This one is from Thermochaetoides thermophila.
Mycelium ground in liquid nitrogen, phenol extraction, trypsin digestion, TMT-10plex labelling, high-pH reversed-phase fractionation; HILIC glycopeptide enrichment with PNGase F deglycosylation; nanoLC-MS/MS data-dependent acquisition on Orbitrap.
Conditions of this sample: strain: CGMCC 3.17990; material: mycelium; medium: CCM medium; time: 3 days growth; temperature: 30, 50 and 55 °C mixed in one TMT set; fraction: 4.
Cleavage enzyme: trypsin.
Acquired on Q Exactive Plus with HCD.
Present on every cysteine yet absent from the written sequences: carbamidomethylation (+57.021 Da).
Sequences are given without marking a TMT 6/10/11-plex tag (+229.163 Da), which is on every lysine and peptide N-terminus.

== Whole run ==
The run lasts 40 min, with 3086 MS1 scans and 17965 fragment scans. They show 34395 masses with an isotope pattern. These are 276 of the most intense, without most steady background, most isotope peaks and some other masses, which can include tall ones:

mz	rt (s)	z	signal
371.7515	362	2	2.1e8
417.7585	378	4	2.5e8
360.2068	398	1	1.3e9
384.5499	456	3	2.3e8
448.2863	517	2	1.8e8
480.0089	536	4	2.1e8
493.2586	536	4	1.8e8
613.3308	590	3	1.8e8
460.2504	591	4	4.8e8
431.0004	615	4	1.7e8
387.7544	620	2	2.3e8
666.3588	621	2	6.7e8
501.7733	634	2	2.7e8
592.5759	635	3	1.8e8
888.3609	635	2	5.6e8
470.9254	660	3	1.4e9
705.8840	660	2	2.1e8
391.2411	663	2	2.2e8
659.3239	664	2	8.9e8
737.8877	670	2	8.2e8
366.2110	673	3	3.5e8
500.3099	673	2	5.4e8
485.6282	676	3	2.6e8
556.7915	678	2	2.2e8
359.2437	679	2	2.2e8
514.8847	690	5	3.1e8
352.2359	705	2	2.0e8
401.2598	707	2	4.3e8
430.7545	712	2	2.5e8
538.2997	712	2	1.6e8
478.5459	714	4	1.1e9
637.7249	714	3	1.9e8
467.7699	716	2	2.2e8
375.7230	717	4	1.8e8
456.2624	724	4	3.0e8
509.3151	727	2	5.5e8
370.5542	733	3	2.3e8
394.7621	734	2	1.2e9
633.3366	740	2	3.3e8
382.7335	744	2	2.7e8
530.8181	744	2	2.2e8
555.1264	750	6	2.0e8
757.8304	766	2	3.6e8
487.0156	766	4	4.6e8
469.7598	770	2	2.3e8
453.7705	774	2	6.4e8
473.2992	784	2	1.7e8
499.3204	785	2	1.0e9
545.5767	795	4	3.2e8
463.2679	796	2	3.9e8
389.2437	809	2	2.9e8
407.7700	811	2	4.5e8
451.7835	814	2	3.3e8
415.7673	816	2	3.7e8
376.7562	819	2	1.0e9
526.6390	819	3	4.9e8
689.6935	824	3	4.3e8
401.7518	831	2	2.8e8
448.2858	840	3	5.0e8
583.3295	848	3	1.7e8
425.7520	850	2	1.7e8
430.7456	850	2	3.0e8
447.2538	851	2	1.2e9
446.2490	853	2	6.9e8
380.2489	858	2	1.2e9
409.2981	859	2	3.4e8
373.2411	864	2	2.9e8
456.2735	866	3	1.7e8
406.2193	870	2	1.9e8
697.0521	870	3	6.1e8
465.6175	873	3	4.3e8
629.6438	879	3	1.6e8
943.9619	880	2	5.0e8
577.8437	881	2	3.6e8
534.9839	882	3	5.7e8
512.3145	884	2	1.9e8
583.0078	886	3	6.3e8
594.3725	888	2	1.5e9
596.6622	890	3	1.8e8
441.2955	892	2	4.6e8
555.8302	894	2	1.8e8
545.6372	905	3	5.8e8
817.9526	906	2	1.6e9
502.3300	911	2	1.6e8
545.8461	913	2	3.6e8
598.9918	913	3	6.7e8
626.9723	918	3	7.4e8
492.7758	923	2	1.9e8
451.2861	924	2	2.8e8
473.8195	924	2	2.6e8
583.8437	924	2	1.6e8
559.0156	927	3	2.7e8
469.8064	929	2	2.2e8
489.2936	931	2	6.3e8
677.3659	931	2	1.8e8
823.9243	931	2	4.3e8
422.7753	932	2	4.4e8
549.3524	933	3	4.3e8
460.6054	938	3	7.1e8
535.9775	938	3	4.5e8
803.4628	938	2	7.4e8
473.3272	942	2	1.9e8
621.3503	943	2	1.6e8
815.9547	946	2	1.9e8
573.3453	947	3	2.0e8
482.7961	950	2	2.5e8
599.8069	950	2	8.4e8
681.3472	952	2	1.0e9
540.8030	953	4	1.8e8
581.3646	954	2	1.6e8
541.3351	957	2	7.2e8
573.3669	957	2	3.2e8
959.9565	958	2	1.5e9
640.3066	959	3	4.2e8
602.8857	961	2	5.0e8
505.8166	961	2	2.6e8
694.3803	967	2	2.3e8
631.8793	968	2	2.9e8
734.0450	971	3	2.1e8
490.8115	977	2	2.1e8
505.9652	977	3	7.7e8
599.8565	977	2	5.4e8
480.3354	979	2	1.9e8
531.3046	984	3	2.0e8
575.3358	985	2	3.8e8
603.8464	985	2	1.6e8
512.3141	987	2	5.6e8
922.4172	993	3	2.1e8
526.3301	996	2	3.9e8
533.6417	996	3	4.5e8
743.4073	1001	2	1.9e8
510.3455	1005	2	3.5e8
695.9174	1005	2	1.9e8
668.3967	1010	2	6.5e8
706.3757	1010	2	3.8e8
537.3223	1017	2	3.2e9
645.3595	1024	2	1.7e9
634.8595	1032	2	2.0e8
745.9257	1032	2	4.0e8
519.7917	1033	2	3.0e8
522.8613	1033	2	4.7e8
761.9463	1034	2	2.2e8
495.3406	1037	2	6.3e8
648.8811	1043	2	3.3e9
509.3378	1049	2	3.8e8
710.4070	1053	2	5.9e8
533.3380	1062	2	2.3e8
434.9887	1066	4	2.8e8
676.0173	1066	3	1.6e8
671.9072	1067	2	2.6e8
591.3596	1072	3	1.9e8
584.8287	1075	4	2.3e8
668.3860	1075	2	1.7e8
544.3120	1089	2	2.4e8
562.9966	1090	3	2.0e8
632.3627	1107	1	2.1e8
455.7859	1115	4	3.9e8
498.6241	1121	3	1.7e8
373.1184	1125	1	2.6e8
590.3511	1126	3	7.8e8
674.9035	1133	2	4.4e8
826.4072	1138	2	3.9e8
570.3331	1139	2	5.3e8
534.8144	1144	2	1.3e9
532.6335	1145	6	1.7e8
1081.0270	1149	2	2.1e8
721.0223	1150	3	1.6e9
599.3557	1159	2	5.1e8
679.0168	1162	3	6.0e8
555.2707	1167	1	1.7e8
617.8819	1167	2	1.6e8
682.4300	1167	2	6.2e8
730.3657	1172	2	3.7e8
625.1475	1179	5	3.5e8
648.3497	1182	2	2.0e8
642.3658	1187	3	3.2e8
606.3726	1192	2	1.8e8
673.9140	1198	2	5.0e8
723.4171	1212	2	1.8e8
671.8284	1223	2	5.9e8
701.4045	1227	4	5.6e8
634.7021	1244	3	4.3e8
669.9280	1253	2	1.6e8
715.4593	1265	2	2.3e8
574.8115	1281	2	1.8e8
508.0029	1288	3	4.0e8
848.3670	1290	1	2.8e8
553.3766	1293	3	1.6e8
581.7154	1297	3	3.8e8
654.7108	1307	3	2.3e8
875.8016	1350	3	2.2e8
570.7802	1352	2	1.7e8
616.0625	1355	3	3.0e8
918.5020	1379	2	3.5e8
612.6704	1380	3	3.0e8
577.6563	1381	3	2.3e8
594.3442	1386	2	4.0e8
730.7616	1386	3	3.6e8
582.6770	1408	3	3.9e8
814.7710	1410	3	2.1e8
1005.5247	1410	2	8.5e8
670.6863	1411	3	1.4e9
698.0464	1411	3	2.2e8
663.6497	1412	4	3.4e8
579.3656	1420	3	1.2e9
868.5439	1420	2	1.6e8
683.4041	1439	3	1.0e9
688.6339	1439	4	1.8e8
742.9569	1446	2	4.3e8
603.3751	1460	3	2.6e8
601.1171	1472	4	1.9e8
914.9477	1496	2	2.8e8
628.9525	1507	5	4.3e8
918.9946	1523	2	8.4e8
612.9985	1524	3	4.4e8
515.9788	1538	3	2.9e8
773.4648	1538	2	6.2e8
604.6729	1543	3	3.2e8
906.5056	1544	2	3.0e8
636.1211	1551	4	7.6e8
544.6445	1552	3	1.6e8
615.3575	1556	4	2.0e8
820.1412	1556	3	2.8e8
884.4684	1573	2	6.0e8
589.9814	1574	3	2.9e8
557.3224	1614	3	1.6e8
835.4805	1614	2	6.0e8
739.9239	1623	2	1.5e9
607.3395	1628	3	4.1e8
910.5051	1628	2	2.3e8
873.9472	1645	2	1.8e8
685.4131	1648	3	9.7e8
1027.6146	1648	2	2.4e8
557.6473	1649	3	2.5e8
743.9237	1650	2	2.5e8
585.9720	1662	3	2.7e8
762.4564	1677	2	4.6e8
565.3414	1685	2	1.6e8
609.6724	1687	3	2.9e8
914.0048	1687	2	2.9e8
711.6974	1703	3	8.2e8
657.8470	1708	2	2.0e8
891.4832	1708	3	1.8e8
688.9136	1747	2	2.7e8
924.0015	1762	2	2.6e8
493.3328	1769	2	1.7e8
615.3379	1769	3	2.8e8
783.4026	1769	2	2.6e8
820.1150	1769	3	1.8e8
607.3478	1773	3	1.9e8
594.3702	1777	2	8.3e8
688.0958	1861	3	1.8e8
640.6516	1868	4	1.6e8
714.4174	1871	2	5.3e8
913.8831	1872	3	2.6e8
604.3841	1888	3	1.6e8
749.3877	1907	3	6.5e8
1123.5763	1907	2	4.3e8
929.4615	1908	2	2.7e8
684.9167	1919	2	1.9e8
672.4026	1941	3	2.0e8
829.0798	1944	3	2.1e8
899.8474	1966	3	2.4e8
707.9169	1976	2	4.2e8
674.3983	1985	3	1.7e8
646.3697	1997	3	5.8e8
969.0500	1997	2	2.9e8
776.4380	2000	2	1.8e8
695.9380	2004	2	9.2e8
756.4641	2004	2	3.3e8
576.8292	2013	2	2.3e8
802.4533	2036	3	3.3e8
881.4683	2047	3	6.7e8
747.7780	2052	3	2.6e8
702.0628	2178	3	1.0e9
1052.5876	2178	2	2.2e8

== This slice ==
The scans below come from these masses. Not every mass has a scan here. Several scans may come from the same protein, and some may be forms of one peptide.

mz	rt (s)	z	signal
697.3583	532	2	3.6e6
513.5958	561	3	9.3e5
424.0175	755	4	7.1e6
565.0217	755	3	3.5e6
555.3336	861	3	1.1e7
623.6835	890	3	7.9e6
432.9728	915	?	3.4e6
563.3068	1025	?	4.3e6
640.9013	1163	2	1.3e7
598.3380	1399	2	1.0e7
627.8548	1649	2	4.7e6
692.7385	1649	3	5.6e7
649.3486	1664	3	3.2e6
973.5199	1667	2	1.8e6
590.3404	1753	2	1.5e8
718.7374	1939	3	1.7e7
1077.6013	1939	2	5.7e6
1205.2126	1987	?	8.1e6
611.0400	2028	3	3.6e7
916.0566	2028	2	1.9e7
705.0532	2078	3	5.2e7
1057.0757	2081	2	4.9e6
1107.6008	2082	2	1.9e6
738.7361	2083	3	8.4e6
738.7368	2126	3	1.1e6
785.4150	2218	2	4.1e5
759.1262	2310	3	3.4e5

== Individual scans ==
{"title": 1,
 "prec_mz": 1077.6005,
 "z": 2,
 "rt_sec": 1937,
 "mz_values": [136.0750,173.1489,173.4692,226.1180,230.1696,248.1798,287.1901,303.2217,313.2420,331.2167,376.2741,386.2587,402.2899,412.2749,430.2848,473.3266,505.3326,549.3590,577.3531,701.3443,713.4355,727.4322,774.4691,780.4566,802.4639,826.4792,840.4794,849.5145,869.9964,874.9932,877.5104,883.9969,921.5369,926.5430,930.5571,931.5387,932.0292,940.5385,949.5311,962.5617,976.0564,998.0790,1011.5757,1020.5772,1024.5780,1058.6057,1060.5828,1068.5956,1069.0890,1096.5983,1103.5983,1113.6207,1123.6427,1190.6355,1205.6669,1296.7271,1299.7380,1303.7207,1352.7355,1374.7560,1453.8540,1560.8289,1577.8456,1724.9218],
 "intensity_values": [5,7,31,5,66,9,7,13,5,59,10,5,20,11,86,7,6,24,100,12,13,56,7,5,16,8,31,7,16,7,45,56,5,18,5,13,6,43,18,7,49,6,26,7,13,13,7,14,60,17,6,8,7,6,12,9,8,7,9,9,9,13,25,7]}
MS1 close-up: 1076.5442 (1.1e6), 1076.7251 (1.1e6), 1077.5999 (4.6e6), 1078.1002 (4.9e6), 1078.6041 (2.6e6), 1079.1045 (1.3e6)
Top hit: TVFPQFFKPESIAAN
Confidence: 99%
Other contenders: none in contention
Protein: Phosphatase-like protein (CTHT_0029560, G0S8E1, Chaetomium thermophilum)
Labelled peaks: int. PQ (226.1180), tag ion (230.1696), a1 (303.2217), b1 (331.2167), a2 (402.2899), b2-18 (412.2749), b2 (430.2848), int. FK (505.3326), a3 (549.3590), b3 (577.3531), y7 (701.3443), b8(2+) (727.4322), a5 (774.4691), int. QFFK (780.4566), b5 (802.4639), b10(2+) (840.4794), b11-18(2+) (874.9932), int. PQFFK (877.5104), b11(2+) (883.9969), a6 (921.5369), b12-17(2+) (932.0292), b12(2+) (940.5385), b6 (949.5311), b13(2+) (976.0564), b14(2+) (1011.5757), y8 (1058.6057), prec-18(2+) (1068.5956), prec-17(2+) (1069.0890), b7 (1096.5983), y9 (1205.6669), y10 (1352.7355), b8 (1453.8540), y12-17 (1560.8289), y12 (1577.8456), y13 (1724.9218)

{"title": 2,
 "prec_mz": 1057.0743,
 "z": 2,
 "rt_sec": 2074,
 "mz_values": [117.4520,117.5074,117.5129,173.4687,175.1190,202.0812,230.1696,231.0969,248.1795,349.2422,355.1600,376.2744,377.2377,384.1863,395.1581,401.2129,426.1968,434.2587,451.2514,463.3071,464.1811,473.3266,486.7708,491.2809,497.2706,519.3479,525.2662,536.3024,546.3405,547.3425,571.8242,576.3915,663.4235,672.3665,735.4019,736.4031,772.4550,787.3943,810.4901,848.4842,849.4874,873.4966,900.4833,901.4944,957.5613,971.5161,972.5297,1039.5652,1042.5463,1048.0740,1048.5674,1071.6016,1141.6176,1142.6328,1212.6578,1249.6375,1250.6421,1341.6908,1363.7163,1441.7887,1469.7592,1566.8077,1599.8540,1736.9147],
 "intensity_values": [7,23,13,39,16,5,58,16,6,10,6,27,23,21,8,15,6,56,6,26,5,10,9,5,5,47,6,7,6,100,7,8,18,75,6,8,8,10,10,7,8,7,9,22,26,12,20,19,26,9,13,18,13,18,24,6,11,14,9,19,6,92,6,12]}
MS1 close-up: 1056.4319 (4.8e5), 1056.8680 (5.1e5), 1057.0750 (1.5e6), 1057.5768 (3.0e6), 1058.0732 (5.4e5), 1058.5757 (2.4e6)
Top hit: FGLPQEAVAALDSALPER
Confidence: 99%
Other contenders: none in contention
Protein: SAP domain-containing protein (CTHT_0068190, G0SH02, Chaetomium thermophilum)
Labelled peaks: y1 (175.1190), tag ion (230.1696), a1 (349.2422), int. PQE (355.1600), b1 (377.2377), y3-17 (384.1863), y3 (401.2129), int. PQEA (426.1968), b2 (434.2587), y4-17 (497.2706), a3 (519.3479), int. PQEAV (525.2662), b3 (547.3425), y6 (672.3665), b5 (772.4550), y7 (787.3943), a6 (873.4966), y8 (900.4833), b6 (901.4944), y9 (971.5161), b7 (972.5297), y10 (1042.5463), prec-18(2+) (1048.0740), prec-17(2+) (1048.5674), b8 (1071.6016), y11 (1141.6176), b9 (1142.6328), y12 (1212.6578), y13 (1341.6908), b12 (1441.7887), y14 (1469.7592), y15 (1566.8077), b14 (1599.8540), y17 (1736.9147)

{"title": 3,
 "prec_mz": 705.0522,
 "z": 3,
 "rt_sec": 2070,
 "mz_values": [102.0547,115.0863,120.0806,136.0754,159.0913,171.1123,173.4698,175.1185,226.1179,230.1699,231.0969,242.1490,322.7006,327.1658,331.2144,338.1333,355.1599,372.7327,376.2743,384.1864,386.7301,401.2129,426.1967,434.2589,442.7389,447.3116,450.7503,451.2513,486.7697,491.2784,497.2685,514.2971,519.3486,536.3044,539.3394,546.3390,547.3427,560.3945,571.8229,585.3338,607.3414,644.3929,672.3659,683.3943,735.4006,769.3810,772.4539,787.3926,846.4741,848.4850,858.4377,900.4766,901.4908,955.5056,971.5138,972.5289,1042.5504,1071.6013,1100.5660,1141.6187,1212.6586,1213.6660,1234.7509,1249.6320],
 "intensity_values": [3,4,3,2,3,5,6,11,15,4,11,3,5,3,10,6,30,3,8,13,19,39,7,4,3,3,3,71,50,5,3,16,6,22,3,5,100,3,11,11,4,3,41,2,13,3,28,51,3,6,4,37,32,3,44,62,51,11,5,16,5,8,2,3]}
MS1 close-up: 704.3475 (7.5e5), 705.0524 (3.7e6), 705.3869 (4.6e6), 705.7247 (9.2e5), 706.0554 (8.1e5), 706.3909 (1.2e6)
The same neutral mass as scan 2, in a different charge state and at about the same time. Shared peaks include scan 2's y3, y6, y7, y8, y9, y10, y11 and y12.
Top hit: FGLPQEAVAALDSALPER
Confidence: 99%
Other contenders: none in contention
Protein: SAP domain-containing protein (CTHT_0068190, G0SH02, Chaetomium thermophilum)
Labelled peaks: E immonium (102.0547), F immonium (120.0806), int. GL (171.1123), y1 (175.1185), int. PQ (226.1179), tag ion (230.1699), int. AVA (242.1490), int. PQE (355.1599), y3-17 (384.1864), y3 (401.2129), int. PQEA (426.1967), b2 (434.2589), y4-17 (497.2685), y4 (514.2971), a3 (519.3486), b3 (547.3427), y5 (585.3338), b4 (644.3929), y6 (672.3659), y7-18 (769.3810), b5 (772.4539), y7 (787.3926), y8 (900.4766), b6 (901.4908), b7-17 (955.5056), y9 (971.5138), b7 (972.5289), y10 (1042.5504), b8 (1071.6013), y11 (1141.6187), y12 (1212.6586), b10 (1213.6660)

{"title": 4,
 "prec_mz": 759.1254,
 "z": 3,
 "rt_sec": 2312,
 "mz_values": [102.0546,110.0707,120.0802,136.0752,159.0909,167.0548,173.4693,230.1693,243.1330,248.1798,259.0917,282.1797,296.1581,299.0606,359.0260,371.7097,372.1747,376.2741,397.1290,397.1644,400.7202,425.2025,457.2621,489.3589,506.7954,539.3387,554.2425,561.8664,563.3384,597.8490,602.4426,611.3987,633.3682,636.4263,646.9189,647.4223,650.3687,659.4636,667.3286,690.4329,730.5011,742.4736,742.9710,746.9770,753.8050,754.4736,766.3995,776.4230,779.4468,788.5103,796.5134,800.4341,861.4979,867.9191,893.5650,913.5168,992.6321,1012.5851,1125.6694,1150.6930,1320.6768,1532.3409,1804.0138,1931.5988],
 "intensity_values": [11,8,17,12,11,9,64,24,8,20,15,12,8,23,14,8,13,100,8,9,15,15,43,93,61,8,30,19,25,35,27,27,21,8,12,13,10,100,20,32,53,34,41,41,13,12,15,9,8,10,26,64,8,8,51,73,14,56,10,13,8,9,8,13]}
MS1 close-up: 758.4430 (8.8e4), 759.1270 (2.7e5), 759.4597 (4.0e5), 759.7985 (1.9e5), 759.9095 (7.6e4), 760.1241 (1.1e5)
Top hit: QALEELVISAVYAGLIK
Confidence: 99%
Other contenders: none in contention
Protein: Putative COP9 signalosome protein (CTHT_0059120, G0SD66, Chaetomium thermophilum)
Labelled peaks: E immonium (102.0546), Y immonium (136.0752), tag ion (230.1693), int. LE (243.1330), int. EE (259.0917), int. LEE (372.1747), y1 (376.2741), y2 (489.3589), y3 (602.4426), y4 (659.4636), y5 (730.5011), b5 (800.4341), y6 (893.5650), b6 (913.5168), y7 (992.6321), b7 (1012.5851), b8 (1125.6694), y9 (1150.6930)

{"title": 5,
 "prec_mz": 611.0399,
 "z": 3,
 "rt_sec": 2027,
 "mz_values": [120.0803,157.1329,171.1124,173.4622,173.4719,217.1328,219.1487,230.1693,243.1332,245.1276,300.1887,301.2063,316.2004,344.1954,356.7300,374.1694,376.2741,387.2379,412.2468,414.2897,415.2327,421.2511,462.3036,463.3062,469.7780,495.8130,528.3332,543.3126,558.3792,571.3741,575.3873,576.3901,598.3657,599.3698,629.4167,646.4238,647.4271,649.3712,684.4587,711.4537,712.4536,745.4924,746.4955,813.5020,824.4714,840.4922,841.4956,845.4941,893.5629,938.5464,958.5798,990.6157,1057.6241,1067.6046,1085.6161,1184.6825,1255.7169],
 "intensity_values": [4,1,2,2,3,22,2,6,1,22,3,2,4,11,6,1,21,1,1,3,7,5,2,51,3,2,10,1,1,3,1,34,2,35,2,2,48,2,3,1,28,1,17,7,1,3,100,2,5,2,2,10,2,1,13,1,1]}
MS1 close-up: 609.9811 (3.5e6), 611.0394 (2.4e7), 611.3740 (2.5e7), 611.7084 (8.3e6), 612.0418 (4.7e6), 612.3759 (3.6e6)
Top hit: ALNALEPFVALSK
Confidence: 99%
Other contenders: none in contention
Protein: Putative COP9 signalosome protein (CTHT_0059120, G0SD66, Chaetomium thermophilum)
Labelled peaks: F immonium (120.0803), int. VA (171.1124), int. PF-28 (217.1328), tag ion (230.1693), int. LE (243.1332), int. PF (245.1276), b1 (301.2063), int. PFV (344.1954), int. EPF (374.1694), y1 (376.2741), b2 (414.2897), int. PFVA (415.2327), y2 (463.3062), y7(2+) (495.8130), b3 (528.3332), y3-18 (558.3792), a4 (571.3741), y3 (576.3901), b4 (599.3698), y4-18 (629.4167), y4 (647.4271), a5 (684.4587), b5 (712.4536), y5 (746.4955), a6 (813.5020), b6-17 (824.4714), b6 (841.4956), y6 (893.5629), b7 (938.5464), y7 (990.6157), a8 (1057.6241), b8-18 (1067.6046), b8 (1085.6161), b9 (1184.6825), b10 (1255.7169)

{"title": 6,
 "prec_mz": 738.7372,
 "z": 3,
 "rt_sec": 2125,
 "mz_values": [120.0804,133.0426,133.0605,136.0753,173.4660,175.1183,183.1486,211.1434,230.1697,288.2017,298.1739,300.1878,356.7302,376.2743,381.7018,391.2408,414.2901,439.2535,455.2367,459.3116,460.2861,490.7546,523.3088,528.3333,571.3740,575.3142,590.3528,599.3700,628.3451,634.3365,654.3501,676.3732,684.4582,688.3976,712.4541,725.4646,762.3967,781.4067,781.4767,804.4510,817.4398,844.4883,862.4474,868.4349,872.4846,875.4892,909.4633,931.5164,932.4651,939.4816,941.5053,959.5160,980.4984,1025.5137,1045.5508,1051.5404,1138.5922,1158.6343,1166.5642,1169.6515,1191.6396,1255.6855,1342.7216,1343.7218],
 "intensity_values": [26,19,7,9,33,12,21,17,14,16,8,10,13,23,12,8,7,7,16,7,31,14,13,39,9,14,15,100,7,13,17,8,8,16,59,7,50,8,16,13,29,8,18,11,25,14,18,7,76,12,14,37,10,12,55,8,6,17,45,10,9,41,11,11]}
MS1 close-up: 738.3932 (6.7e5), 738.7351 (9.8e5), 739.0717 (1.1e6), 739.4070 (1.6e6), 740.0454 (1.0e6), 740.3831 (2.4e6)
Top hit: ALNALCSPLIDELN(deam)TALR
Confidence: 99%
Other contenders: none in contention
Protein: Probable enoyl-CoA hydratase, mitochondrial (CTHT_0070770, G0SFG9, Chaetomium thermophilum)
Labelled peaks: C(cam) immonium (133.0426), y1 (175.1183), int. PL-28 (183.1486), int. PL (211.1434), tag ion (230.1697), y2 (288.2017), int. SPL (298.1739), b2 (414.2901), int. PLID (439.2535), y4 (460.2861), b3 (528.3333), a4 (571.3740), y5 (575.3142), b4 (599.3700), y11(2+) (628.3451), a5 (684.4582), y6 (688.3976), b5 (712.4541), y7 (817.4398), a6 (844.4883), b6 (872.4846), a7 (931.5164), y8 (932.4651), b7-18 (941.5053), b7 (959.5160), y9 (1045.5508), y10 (1158.6343), b9 (1169.6515), y11 (1255.6855), y12 (1342.7216), y12 M+1 (1343.7218)

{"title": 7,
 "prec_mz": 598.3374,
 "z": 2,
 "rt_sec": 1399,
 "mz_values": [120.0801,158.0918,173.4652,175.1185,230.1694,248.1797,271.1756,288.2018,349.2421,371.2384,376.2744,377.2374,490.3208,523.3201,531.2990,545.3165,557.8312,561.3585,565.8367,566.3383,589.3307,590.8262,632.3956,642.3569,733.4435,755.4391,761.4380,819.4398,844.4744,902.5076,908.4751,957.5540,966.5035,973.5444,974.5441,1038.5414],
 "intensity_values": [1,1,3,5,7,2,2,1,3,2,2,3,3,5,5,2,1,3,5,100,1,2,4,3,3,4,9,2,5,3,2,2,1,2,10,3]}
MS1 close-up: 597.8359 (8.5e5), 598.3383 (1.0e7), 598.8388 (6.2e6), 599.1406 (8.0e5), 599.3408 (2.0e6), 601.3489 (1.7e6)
Top hit: FLAAEM(ox)LR
Confidence: 99%
Other contenders: none in contention
Protein: Fumarate reductase (CTHT_0047930, G0SAV6, Chaetomium thermophilum)
Labelled peaks: F immonium (120.0801), y1-17 (158.0918), y1 (175.1185), tag ion (230.1694), y2-17 (271.1756), y2 (288.2018), a1 (349.2421), y3-64 (371.2384), b1 (377.2374), b2 (490.3208), b3 (561.3585), prec-64(2+) (566.3383), prec-18(2+) (589.3307), b4 (632.3956), y6-64 (642.3569), a5 (733.4435), y7-64 (755.4391), b5 (761.4380), y7 (819.4398), b6-64 (844.4744), b6 (908.4751), b7-64 (957.5540)

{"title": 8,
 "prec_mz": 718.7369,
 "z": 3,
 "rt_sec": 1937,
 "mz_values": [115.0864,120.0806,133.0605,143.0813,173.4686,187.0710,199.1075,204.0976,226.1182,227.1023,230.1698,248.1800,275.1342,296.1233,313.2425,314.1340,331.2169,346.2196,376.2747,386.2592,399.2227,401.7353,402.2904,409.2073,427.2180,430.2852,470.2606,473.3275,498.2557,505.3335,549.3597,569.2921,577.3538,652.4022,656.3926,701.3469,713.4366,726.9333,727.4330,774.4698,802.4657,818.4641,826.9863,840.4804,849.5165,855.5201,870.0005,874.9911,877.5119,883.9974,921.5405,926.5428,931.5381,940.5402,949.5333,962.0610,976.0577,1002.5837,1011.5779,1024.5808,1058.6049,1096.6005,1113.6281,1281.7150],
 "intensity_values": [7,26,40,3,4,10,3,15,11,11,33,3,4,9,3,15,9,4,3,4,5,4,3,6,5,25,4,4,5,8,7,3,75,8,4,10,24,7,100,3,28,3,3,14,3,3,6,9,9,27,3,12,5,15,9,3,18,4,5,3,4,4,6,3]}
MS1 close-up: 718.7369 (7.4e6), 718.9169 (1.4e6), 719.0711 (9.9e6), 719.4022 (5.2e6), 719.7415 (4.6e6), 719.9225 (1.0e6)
The same neutral mass as scan 1, at another charge and at about the same time. Recurring here: that scan's b8(2+), b10(2+), b11(2+), b12(2+), b13(2+), b14(2+), y7 and y8.
Top hit: TVFPQFFKPESIAAN
Confidence: 99%
Other contenders: none in contention
Protein: Phosphatase-like protein (CTHT_0029560, G0S8E1, Chaetomium thermophilum)
Labelled peaks: int. AA-28 (115.0864), F immonium (120.0806), y1 (133.0605), int. AA (143.0813), y2-17 (187.0710), int. PE-28 (199.1075), y2 (204.0976), int. PQ (226.1182), int. PE (227.1023), tag ion (230.1698), y3 (275.1342), int. PES-18 (296.1233), int. PES (314.1340), b1 (331.2169), a2 (402.2904), int. PESI (427.2180), b2 (430.2852), int. PESIA (498.2557), int. FK (505.3335), a3 (549.3597), int. PESIAA (569.2921), b3 (577.3538), int. FFK (652.4022), b4-18 (656.3926), y7 (701.3469), b8(2+) (727.4330), a5 (774.4698), b5 (802.4657), b10(2+) (840.4804), b11-18(2+) (874.9911), int. PQFFK (877.5119), b11(2+) (883.9974), a6 (921.5405), b12(2+) (940.5402), b6 (949.5333), b13(2+) (976.0577), b14(2+) (1011.5779), y8 (1058.6049), b7 (1096.6005)

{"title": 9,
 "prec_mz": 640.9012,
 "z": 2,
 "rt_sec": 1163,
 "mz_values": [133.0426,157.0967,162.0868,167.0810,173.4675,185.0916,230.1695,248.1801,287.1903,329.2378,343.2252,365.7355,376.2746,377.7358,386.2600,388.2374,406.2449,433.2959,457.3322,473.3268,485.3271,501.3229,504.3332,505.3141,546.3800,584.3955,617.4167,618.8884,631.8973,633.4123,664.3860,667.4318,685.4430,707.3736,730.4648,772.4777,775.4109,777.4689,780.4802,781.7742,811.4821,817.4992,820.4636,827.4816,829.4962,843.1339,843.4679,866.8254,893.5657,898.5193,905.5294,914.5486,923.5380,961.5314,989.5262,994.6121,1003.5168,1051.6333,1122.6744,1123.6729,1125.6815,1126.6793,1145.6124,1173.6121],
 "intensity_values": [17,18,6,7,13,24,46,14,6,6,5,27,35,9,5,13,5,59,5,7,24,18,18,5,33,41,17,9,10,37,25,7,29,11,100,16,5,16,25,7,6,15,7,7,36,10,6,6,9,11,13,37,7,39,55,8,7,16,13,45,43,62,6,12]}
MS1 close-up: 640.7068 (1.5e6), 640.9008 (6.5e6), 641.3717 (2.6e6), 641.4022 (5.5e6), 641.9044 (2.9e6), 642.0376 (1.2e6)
Top hit: GTIYLQK
Confidence: 99%
Other contenders: none in contention
Protein: Uncharacterized protein (CTHT_0051550, G0SDF0, Chaetomium thermophilum)
Labelled peaks: tag ion (230.1695), b1 (287.1903), y1 (376.2746), b2 (388.2374), a3 (473.3268), b3 (501.3229), y2 (504.3332), y3 (617.4167), prec-18(2+) (631.8973), b4 (664.3860), b5 (777.4689), y4 (780.4802), y5 (893.5657), b6 (905.5294), y6 (994.6121)

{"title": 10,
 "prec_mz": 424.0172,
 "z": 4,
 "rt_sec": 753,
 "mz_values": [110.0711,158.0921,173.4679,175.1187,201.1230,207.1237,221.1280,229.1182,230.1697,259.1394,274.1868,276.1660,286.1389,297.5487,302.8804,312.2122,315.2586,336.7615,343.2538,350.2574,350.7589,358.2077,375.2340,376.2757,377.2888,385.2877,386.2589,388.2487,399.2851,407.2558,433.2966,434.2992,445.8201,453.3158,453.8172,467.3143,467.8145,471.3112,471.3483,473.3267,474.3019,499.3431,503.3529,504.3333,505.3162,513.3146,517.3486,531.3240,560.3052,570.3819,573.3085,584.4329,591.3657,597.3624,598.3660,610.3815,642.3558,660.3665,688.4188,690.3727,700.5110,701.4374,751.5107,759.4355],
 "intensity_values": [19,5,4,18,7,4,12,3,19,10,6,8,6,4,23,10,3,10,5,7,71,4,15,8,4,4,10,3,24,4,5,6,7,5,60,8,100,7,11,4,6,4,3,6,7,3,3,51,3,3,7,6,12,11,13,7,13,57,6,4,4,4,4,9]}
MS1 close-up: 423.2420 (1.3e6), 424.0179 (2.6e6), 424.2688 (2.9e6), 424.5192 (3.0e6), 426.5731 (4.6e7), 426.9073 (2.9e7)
Top hit: LKPHVEGVVTR
Confidence: 99%
Other contenders: none in contention
Protein: Uncharacterized protein (CTHT_0040070, G0S8R5, Chaetomium thermophilum)
Labelled peaks: H immonium (110.0711), y1-17 (158.0921), y1 (175.1187), int. VT (201.1230), int. VE (229.1182), tag ion (230.1697), y2-17 (259.1394), y2 (276.1660), int. VEG (286.1389), b4(3+) (312.2122), a1 (315.2586), b1 (343.2538), b2(2+) (350.7589), y3-17 (358.2077), y3 (375.2340), b6(3+) (388.2487), b3(2+) (399.2851), b7(3+) (407.2558), b4(2+) (467.8145), y4 (474.3019), y5-18 (513.3146), b5(2+) (517.3486), y5 (531.3240), b7(2+) (610.3815), y6-18 (642.3558), y6 (660.3665), b2 (700.5110), y7 (759.4355)

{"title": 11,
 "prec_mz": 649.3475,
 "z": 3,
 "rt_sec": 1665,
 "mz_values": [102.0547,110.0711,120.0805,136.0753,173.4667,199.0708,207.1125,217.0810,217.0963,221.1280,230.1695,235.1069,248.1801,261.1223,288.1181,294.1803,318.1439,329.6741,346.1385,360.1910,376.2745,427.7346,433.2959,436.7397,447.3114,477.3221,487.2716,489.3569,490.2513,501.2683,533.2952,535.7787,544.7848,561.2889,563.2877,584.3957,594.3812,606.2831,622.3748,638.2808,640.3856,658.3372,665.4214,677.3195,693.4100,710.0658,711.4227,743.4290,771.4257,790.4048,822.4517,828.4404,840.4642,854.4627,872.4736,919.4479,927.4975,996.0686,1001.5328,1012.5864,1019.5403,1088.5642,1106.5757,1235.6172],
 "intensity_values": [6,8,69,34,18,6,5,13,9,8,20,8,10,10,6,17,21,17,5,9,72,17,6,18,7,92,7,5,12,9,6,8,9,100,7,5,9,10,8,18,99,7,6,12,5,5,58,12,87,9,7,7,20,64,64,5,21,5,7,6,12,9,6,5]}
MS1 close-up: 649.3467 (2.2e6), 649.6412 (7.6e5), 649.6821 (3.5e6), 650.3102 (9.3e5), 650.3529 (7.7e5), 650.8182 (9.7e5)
Top hit: EMAPLTFSEAYTK
Confidence: 99%
Other contenders: none in contention
Protein: Probable enoyl-CoA hydratase, mitochondrial (CTHT_0070770, G0SFG9, Chaetomium thermophilum)
Labelled peaks: E immonium (102.0547), F immonium (120.0805), Y immonium (136.0753), int. SE-18 (199.0708), int. FS-28 (207.1125), int. SE (217.0810), int. FS-18 (217.0963), tag ion (230.1695), int. FS (235.1069), int. SEA (288.1181), y1 (376.2745), y2 (477.3221), b2 (490.2513), a3 (533.2952), b3 (561.2889), y3-18 (622.3748), y3 (640.3856), b4 (658.3372), y4-18 (693.4100), y4 (711.4227), a5 (743.4290), b5 (771.4257), y5-18 (822.4517), y5 (840.4642), b6-18 (854.4627), b6 (872.4736), y6 (927.4975), b7-18 (1001.5328), b7 (1019.5403), b8-18 (1088.5642), b8 (1106.5757), b9 (1235.6172)

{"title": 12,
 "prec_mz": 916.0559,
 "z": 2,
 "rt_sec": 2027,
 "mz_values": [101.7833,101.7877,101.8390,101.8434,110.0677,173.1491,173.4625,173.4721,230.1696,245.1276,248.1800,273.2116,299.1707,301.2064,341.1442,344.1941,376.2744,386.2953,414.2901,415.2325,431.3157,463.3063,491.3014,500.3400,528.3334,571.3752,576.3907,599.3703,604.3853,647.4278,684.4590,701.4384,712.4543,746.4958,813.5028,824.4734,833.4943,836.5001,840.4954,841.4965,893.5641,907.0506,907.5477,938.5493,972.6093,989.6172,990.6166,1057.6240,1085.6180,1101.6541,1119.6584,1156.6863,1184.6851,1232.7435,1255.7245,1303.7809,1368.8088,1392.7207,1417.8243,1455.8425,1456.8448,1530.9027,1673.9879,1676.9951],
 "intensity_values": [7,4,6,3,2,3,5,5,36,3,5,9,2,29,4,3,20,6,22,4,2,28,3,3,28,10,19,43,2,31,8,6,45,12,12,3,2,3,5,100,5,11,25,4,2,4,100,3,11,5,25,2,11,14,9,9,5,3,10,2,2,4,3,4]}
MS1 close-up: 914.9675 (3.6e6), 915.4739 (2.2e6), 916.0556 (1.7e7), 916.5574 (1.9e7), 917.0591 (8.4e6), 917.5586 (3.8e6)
Same neutral mass as scan 5, at another charge and at about the same time. The peaks in common include scan 5's b10, y1, y2, y3, y4, y5, y6 and y7.
Top hit: ALNALEPFVALSK
Confidence: 99%
Other contenders: none in contention
Protein: Putative COP9 signalosome protein (CTHT_0059120, G0SD66, Chaetomium thermophilum)
Labelled peaks: tag ion (230.1696), int. PF (245.1276), a1 (273.2116), int. LNA (299.1707), b1 (301.2064), int. PFV (344.1941), y1 (376.2744), a2 (386.2953), b2 (414.2901), int. PFVA (415.2325), y2 (463.3063), a3 (500.3400), b3 (528.3334), a4 (571.3752), y3 (576.3907), b4 (599.3703), y4 (647.4278), a5 (684.4590), b5 (712.4543), y5 (746.4958), a6 (813.5028), b6-17 (824.4734), b6 (841.4965), y6 (893.5641), prec-18(2+) (907.0506), prec-17(2+) (907.5477), b7 (938.5493), y7-18 (972.6093), y7 (990.6166), a8 (1057.6240), b8 (1085.6180), y8-18 (1101.6541), y8 (1119.6584), a9 (1156.6863), b9 (1184.6851), y9 (1232.7435), b10 (1255.7245), y10 (1303.7809), b11 (1368.8088), y11 (1417.8243), b12 (1455.8425), b12 M+1 (1456.8448), y12 (1530.9027)

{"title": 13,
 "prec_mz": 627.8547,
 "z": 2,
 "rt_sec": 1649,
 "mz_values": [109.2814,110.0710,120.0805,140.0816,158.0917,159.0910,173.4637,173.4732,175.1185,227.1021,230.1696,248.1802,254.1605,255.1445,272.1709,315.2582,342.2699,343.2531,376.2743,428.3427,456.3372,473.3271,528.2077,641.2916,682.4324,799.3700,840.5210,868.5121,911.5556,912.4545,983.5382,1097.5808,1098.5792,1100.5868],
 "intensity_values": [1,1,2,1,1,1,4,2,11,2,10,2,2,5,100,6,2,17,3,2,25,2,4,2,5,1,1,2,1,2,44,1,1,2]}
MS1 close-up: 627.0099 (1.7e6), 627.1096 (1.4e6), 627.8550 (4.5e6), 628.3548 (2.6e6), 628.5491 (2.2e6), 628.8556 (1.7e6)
Top hit: ILPEWDPR
Confidence: 99%
Other contenders: none in contention
Protein: Endo-1,3(4)-beta-glucanase-like protein (CTHT_0052110, G0SDK5, Chaetomium thermophilum)
Labelled peaks: y1-17 (158.0917), W immonium (159.0910), y1 (175.1185), int. PE (227.1021), tag ion (230.1696), y2-18 (254.1605), y2-17 (255.1445), y2 (272.1709), a1 (315.2582), b1 (343.2531), a2 (428.3427), b2 (456.3372), int. PEWD (528.2077), b4 (682.4324), y6 (799.3700), a5 (840.5210), b5 (868.5121), y7 (912.4545), b6 (983.5382)

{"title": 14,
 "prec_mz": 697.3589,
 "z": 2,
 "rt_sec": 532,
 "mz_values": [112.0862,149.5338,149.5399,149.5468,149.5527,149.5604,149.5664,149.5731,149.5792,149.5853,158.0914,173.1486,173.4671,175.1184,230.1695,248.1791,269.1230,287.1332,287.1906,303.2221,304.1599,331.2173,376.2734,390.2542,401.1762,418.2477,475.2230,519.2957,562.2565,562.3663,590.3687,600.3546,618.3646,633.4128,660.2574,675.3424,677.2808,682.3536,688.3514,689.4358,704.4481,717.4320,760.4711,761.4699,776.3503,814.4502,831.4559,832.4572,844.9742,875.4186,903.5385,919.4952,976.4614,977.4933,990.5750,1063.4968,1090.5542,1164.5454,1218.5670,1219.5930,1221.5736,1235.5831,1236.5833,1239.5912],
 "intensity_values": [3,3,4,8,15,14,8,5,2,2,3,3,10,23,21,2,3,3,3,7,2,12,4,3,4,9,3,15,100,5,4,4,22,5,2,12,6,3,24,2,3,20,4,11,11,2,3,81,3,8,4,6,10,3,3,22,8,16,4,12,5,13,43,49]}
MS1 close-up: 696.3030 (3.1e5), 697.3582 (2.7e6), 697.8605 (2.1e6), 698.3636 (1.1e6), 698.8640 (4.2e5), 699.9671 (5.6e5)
Top hit: TSTVVDSGNER
Confidence: 99%
Other contenders: none in contention
Protein: NmrA-like domain-containing protein (CTHT_0018190, G0S2R5, Chaetomium thermophilum)
Labelled peaks: R-17 immonium (112.0862), y1-17 (158.0914), y1 (175.1184), tag ion (230.1695), y2-17 (287.1332), a1 (303.2221), y2 (304.1599), b1 (331.2173), a2 (390.2542), y3-17 (401.1762), b2 (418.2477), y4 (475.2230), b3 (519.2957), y5 (562.2565), a4 (590.3687), b4-18 (600.3546), b4 (618.3646), y6-17 (660.2574), y6 (677.2808), prec-18(2+) (688.3514), a5 (689.4358), b5 (717.4320), y7 (776.3503), b6-18 (814.4502), b6 (832.4572), y8 (875.4186), b7 (919.4952), y9 (976.4614), y10 (1063.4968), b9 (1090.5542), b10 (1219.5930)

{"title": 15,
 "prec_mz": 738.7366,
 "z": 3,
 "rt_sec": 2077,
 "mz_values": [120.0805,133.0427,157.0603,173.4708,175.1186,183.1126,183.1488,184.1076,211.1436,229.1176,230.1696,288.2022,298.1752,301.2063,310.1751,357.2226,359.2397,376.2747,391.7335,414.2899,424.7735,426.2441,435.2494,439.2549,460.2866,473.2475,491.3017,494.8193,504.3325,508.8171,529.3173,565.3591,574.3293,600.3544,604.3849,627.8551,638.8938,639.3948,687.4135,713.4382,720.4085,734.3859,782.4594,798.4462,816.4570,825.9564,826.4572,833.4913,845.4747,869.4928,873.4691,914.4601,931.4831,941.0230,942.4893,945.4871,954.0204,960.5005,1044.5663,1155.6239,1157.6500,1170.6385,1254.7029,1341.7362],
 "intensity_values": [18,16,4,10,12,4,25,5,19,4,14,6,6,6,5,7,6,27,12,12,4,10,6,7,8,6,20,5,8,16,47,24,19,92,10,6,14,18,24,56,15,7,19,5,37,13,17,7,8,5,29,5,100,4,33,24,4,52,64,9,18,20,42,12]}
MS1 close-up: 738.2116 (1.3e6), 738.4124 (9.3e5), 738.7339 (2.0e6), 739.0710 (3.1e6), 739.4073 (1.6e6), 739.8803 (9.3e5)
The same precursor as scan 6. A modification may sit on another residue here, which would move the fragments between the two sites. The peaks in common include scan 6's b2, y1, y2 and y4.
Top hit: ALN(deam)ALCSPLIDELNTALR
Confidence: 99%
Other contenders: none in contention
Protein: Probable enoyl-CoA hydratase, mitochondrial (CTHT_0070770, G0SFG9, Chaetomium thermophilum)
Labelled peaks: C(cam) immonium (133.0427), y1 (175.1186), int. PL-28 (183.1488), int. PL (211.1436), int. LN(deam) (229.1176), tag ion (230.1696), y2 (288.2022), int. SPL (298.1752), b1 (301.2063), y3 (359.2397), b2 (414.2899), int. PLID (439.2549), y4 (460.2866), b3 (529.3173), y5 (574.3293), b4 (600.3544), y11(2+) (627.8551), y6 (687.4135), b5 (713.4382), y7-18 (798.4462), y7 (816.4570), a6 (845.4747), b6 (873.4691), y8-17 (914.4601), y8 (931.4831), b7-18 (942.4893), b7 (960.5005), y9 (1044.5663), y10 (1157.6500), b9 (1170.6385), y11 (1254.7029), y12 (1341.7362)

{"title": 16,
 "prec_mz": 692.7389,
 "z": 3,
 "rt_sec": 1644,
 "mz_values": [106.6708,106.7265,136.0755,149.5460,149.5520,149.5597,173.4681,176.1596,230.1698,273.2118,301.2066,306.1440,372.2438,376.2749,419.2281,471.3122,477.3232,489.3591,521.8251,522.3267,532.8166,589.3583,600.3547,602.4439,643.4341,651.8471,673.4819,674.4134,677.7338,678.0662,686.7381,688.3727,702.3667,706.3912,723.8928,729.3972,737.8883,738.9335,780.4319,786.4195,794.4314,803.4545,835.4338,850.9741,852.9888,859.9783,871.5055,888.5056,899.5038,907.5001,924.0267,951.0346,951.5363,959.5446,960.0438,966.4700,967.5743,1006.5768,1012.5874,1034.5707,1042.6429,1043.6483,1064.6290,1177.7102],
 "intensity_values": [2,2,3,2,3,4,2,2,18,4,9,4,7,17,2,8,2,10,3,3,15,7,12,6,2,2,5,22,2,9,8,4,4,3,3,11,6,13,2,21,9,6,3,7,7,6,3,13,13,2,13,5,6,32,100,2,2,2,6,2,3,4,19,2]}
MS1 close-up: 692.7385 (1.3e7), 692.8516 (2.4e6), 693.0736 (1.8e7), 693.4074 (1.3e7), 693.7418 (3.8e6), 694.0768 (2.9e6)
Top hit: IQEWLPEAM(ox)KK
Confidence: 45%
Other contenders: AHGKSATESM(ox)LIK, 10%
Protein: Endo-1,3(4)-beta-glucanase-like protein (CTHT_0052110, G0SDK5, Chaetomium thermophilum), if the peptide is right
Labelled peaks for the first candidate: tag ion (230.1698), y1 (376.2749), b2 (471.3122), y6(2+) (589.3583), b3 (600.3547), prec-18(3+) (686.7381), y8(2+) (738.9335), y9(2+) (803.4545), b10(2+) (850.9741)

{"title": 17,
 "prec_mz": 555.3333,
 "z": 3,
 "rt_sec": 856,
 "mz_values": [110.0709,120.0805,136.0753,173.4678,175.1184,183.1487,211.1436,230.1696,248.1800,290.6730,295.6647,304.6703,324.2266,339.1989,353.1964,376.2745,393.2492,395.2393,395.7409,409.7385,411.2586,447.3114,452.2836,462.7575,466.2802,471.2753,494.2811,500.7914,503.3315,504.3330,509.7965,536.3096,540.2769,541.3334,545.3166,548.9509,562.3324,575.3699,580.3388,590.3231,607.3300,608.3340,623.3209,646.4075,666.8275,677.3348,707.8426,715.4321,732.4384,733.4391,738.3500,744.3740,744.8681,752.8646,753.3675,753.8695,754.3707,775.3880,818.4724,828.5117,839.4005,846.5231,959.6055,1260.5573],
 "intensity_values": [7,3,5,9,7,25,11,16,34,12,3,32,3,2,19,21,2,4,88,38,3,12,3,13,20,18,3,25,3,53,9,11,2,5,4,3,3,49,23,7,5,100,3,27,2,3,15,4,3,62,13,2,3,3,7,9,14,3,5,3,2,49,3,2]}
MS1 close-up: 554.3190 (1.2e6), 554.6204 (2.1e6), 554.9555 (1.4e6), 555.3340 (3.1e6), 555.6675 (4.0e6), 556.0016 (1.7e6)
Top hit: PGSHPILSAAGAK
Confidence: 99%
Other contenders: none in contention
Protein: Fumarate reductase (CTHT_0047930, G0SAV6, Chaetomium thermophilum)
Labelled peaks: H immonium (110.0709), int. PI-28 (183.1487), int. PI (211.1436), tag ion (230.1696), b4-18(2+) (295.6647), b4(2+) (304.6703), int. PIL (324.2266), b5(2+) (353.1964), y1 (376.2745), b6(2+) (409.7385), int. PILS (411.2586), y2 (447.3114), b7(2+) (466.2802), b3 (471.2753), b8-18(2+) (500.7914), y3 (504.3330), b8(2+) (509.7965), b9-18(2+) (536.3096), b9(2+) (545.3166), y4 (575.3699), a4 (580.3388), b4-18 (590.3231), b4 (608.3340), y5 (646.4075), y6-18 (715.4321), y6 (733.4391), b6 (818.4724), y7-18 (828.5117), y7 (846.5231), y8 (959.6055)

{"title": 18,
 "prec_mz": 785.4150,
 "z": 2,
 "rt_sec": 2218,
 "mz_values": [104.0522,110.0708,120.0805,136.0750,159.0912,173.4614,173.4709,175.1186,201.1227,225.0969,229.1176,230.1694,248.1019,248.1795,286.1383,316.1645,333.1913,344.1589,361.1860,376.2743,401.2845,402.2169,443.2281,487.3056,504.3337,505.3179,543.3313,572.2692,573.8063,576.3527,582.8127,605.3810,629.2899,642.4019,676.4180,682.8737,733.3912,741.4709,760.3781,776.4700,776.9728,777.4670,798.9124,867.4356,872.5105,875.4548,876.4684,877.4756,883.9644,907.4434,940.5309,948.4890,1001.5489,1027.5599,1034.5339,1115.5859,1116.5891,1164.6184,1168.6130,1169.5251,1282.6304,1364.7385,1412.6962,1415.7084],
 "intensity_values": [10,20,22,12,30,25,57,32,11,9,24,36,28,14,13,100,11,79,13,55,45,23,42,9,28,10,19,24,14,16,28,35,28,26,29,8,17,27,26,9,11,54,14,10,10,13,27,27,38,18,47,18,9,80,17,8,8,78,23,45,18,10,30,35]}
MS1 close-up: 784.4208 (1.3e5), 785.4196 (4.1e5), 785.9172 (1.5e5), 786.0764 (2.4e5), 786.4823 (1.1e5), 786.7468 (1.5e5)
Top hit: GDWTAFFDLLR
Confidence: 75%
Other contenders: none in contention
Protein: NmrA-like domain-containing protein (CTHT_0018190, G0S2R5, Chaetomium thermophilum), if the peptide is right
Labelled peaks: F immonium (120.0805), W immonium (159.0912), y1 (175.1186), tag ion (230.1694), y3 (401.2845), b2 (402.2169), b5 (760.3781), b6 (907.4434), y9 (1168.6130), b8 (1169.5251), b9 (1282.6304)

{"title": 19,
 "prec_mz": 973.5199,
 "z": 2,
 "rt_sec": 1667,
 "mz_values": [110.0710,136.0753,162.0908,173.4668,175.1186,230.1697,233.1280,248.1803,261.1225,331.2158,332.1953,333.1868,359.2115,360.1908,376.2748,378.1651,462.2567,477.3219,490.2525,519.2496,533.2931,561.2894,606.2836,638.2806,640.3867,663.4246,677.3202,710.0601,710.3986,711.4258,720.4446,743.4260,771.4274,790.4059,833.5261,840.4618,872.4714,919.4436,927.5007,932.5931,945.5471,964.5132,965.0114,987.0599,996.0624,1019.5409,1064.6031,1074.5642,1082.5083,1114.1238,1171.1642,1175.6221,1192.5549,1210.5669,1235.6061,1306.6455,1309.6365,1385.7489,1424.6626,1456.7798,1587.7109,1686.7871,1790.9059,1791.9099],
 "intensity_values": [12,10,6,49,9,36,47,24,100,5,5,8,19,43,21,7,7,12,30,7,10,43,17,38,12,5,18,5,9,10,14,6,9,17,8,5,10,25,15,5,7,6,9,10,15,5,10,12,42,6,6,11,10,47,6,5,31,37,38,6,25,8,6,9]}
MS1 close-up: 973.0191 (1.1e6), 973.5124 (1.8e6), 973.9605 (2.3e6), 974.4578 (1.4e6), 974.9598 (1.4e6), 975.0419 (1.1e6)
Same neutral mass as scan 11, at another charge and at about the same time. Shared peaks include scan 11's b7, b9, y1, y2, y3, y4, y5 and y6.
Top hit: EMAPLTFSEAYTK
Confidence: 99%
Other contenders: none in contention
Protein: Probable enoyl-CoA hydratase, mitochondrial (CTHT_0070770, G0SFG9, Chaetomium thermophilum)
Labelled peaks: Y immonium (136.0753), tag ion (230.1697), a1 (331.2158), b1 (359.2115), y1 (376.2748), a2 (462.2567), y2 (477.3219), b2 (490.2525), a3 (533.2931), b3 (561.2894), y3 (640.3867), y4 (711.4258), a5 (743.4260), b5 (771.4274), y5 (840.4618), b6 (872.4714), y6 (927.5007), prec-18(2+) (964.5132), prec-17(2+) (965.0114), b7 (1019.5409), y7 (1074.5642), y8 (1175.6221), b9 (1235.6061), b10 (1306.6455), y10 (1385.7489), y11 (1456.7798)

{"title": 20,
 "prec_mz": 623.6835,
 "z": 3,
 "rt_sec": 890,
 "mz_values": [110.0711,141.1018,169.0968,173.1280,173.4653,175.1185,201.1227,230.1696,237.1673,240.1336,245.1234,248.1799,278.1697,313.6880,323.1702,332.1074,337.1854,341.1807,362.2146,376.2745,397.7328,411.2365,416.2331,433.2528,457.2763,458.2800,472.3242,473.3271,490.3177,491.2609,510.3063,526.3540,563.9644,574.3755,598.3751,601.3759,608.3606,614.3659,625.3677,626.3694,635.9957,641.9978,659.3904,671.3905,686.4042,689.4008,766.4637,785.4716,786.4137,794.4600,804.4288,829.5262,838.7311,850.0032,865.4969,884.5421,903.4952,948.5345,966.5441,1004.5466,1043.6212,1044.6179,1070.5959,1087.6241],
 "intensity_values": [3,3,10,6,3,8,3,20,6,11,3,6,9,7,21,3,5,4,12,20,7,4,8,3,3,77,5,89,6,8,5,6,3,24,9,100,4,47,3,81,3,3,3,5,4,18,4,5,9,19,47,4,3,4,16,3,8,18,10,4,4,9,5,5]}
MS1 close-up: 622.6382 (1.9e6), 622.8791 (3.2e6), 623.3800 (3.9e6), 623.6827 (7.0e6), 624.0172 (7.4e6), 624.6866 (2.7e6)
Top hit: none found

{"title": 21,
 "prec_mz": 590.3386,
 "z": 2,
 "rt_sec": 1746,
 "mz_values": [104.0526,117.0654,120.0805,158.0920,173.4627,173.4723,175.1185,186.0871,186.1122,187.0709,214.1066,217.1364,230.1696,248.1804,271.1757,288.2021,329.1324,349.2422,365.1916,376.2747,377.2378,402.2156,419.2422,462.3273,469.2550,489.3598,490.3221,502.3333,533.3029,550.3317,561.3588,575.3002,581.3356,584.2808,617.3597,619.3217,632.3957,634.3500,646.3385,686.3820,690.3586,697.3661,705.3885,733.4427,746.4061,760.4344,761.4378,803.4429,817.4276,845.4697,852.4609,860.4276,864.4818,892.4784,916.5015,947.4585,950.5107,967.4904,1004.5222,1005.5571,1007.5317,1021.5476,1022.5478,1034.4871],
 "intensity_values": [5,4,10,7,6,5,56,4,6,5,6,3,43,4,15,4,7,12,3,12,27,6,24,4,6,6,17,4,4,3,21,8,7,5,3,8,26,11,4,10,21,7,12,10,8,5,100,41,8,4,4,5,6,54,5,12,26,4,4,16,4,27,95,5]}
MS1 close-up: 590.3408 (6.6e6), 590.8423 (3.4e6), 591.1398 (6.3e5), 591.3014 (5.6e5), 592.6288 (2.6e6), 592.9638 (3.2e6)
Compared with scan 7, this peptide measures about 16.00 Da lighter. Recurring here: scan 7's b1, b2, b3, b4, b5, y1 and y2. Shifted by that mass: scan 7's b6 to 892.4784, y7 to 803.4429.
Top hit: FLAAEMLR
Confidence: 99%
Other contenders: none in contention
Protein: Fumarate reductase (CTHT_0047930, G0SAV6, Chaetomium thermophilum)
Labelled peaks: M immonium (104.0526), F immonium (120.0805), y1-17 (158.0920), y1 (175.1185), tag ion (230.1696), y2-17 (271.1757), y2 (288.2021), a1 (349.2422), b1 (377.2378), y3-17 (402.2156), y3 (419.2422), a2 (462.3273), b2 (490.3221), b3 (561.3588), prec-18(2+) (581.3356), y5 (619.3217), b4 (632.3957), y6 (690.3586), a5 (733.4427), b5 (761.4378), y7 (803.4429), a6 (864.4818), b6 (892.4784), b7 (1005.5571)

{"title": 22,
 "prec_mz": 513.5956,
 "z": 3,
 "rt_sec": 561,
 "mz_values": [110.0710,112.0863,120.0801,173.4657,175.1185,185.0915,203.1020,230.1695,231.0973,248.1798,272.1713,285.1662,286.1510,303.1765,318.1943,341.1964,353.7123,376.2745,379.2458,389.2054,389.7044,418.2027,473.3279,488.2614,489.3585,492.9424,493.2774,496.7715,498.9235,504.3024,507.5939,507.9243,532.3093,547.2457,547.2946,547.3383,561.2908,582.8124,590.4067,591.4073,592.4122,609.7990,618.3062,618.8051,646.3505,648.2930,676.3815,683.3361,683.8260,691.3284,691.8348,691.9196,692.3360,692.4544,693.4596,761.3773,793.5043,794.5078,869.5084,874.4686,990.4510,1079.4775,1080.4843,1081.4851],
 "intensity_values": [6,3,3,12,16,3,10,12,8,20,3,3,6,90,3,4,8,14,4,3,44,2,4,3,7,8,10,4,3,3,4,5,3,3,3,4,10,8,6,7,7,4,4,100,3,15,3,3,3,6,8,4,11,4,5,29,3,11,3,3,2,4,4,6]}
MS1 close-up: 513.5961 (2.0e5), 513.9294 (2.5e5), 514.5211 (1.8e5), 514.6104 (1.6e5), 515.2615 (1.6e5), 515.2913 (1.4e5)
Top hit: YRNDITEDQR
Confidence: 99%
Other contenders: none in contention
Protein: Bystin-like protein (CTHT_0033170, G0S5J4, Chaetomium thermophilum)
Labelled peaks: R-17 immonium (112.0863), y1 (175.1185), int. TE-28 (203.1020), tag ion (230.1695), int. TE (231.0973), y2-18 (285.1662), y2-17 (286.1510), y2 (303.1765), b4(2+) (389.7044), y3 (418.2027), b6-17(2+) (488.2614), b6(2+) (496.7715), prec-18(3+) (507.5939), prec-17(3+) (507.9243), b2-17 (532.3093), y4 (547.2457), b7(2+) (561.2908), b8-18(2+) (609.7990), b8(2+) (618.8051), b3-17 (646.3505), y5 (648.2930), y6 (761.3773), y8 (990.4510)

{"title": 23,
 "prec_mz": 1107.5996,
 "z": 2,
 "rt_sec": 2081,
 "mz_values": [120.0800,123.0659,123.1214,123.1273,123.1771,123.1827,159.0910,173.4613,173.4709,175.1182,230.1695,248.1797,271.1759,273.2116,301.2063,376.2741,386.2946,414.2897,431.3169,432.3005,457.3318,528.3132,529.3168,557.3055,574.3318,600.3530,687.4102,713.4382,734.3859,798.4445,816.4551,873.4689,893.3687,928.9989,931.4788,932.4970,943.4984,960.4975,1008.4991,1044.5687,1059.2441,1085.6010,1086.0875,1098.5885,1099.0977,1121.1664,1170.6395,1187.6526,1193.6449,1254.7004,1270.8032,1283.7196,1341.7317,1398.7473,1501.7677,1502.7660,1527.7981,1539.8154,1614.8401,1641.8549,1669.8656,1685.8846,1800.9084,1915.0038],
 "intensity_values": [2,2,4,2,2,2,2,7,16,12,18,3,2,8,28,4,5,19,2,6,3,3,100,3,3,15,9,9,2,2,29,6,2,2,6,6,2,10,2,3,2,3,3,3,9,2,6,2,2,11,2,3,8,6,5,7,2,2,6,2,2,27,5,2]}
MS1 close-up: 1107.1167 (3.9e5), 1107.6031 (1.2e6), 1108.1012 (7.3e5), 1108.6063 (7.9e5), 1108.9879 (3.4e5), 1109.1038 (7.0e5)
Same neutral mass as scan 15, in a different charge state and at about the same time. Shared peaks include that scan's y1, y5, y6, y7, y8, y9, y11 and y12.
Top hit: ALN(deam)ALCSPLIDELNTALR
Confidence: 99%
Other contenders: none in contention
Protein: Probable enoyl-CoA hydratase, mitochondrial (CTHT_0070770, G0SFG9, Chaetomium thermophilum)
Labelled peaks: y1 (175.1182), tag ion (230.1695), y2-17 (271.1759), a1 (273.2116), b1 (301.2063), a2 (386.2946), b2 (414.2897), b3 (529.3168), y5-17 (557.3055), y5 (574.3318), b4 (600.3530), y6 (687.4102), b5 (713.4382), y7-18 (798.4445), y7 (816.4551), b6 (873.4689), y8 (931.4788), b7 (960.4975), y9 (1044.5687), prec-18(2+) (1098.5885), b9 (1170.6395), y11 (1254.7004), b10 (1283.7196), y12 (1341.7317), b11 (1398.7473), y13 (1501.7677), y13 M+1 (1502.7660), b12 (1527.7981), y14 (1614.8401), y15 (1685.8846), y16 (1800.9084)

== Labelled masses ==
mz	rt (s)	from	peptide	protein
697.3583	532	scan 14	TSTVVDSGNER	NmrA-like domain-containing protein (G0S2R5)
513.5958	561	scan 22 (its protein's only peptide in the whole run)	YRNDITEDQR	Bystin-like protein (G0S5J4) (rests on one peptide)
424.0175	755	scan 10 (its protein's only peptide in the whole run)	LKPHVEGVVTR	Uncharacterized protein (G0S8R5) (rests on one peptide)
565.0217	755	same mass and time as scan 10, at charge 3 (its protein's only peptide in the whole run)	LKPHVEGVVTR	Uncharacterized protein (G0S8R5) (rests on one peptide)
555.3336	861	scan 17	PGSHPILSAAGAK	Fumarate reductase (G0SAV6)
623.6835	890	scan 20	unknown	-
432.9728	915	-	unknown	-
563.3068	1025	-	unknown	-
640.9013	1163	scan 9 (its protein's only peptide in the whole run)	GTIYLQK	Uncharacterized protein (G0SDF0) (rests on one peptide)
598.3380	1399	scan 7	FLAAEM(ox)LR	Fumarate reductase (G0SAV6)
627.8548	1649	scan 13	ILPEWDPR	Endo-1,3(4)-beta-glucanase-like protein (G0SDK5)
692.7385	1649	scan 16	IQEWLPEAM(ox)KK (only a guess)	Endo-1,3(4)-beta-glucanase-like protein (G0SDK5), if the peptide is right
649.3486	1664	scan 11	EMAPLTFSEAYTK	Probable enoyl-CoA hydratase, mitochondrial (G0SFG9)
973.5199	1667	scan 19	EMAPLTFSEAYTK	Probable enoyl-CoA hydratase, mitochondrial (G0SFG9)
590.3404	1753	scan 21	FLAAEMLR	Fumarate reductase (G0SAV6)
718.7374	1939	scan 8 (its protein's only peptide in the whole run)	TVFPQFFKPESIAAN	Phosphatase-like protein (G0S8E1) (rests on one peptide)
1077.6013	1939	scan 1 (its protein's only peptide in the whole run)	TVFPQFFKPESIAAN	Phosphatase-like protein (G0S8E1) (rests on one peptide)
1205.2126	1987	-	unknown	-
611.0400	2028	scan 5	ALNALEPFVALSK	Putative COP9 signalosome protein (G0SD66)
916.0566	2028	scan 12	ALNALEPFVALSK	Putative COP9 signalosome protein (G0SD66)
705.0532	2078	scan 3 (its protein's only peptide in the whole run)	FGLPQEAVAALDSALPER	SAP domain-containing protein (G0SH02) (rests on one peptide)
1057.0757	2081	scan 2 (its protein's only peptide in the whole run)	FGLPQEAVAALDSALPER	SAP domain-containing protein (G0SH02) (rests on one peptide)
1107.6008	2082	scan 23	ALN(deam)ALCSPLIDELNTALR	Probable enoyl-CoA hydratase, mitochondrial (G0SFG9)
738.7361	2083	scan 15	ALN(deam)ALCSPLIDELNTALR	Probable enoyl-CoA hydratase, mitochondrial (G0SFG9)
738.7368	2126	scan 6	ALNALCSPLIDELN(deam)TALR	Probable enoyl-CoA hydratase, mitochondrial (G0SFG9)
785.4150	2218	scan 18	GDWTAFFDLLR (uncertain)	NmrA-like domain-containing protein (G0S2R5), if the peptide is right
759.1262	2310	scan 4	QALEELVISAVYAGLIK	Putative COP9 signalosome protein (G0SD66)

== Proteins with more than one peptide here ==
- Scans 4, 5 and 12: 2 peptides of Putative COP9 signalosome protein (CTHT_0059120, G0SD66, Chaetomium thermophilum). These scans cover residues 6-18 and 130-146 of its 367 residues.
- Scans 6, 11, 15, 19 and 23: 2 peptides of Probable enoyl-CoA hydratase, mitochondrial (CTHT_0070770, G0SFG9, Chaetomium thermophilum). These scans cover residues 57-74 and 102-114 of its 292 residues.
- Scans 7, 17 and 21: 2 peptides of Fumarate reductase (CTHT_0047930, G0SAV6, Chaetomium thermophilum). These scans cover residues 290-302 and 328-335 of its 541 residues.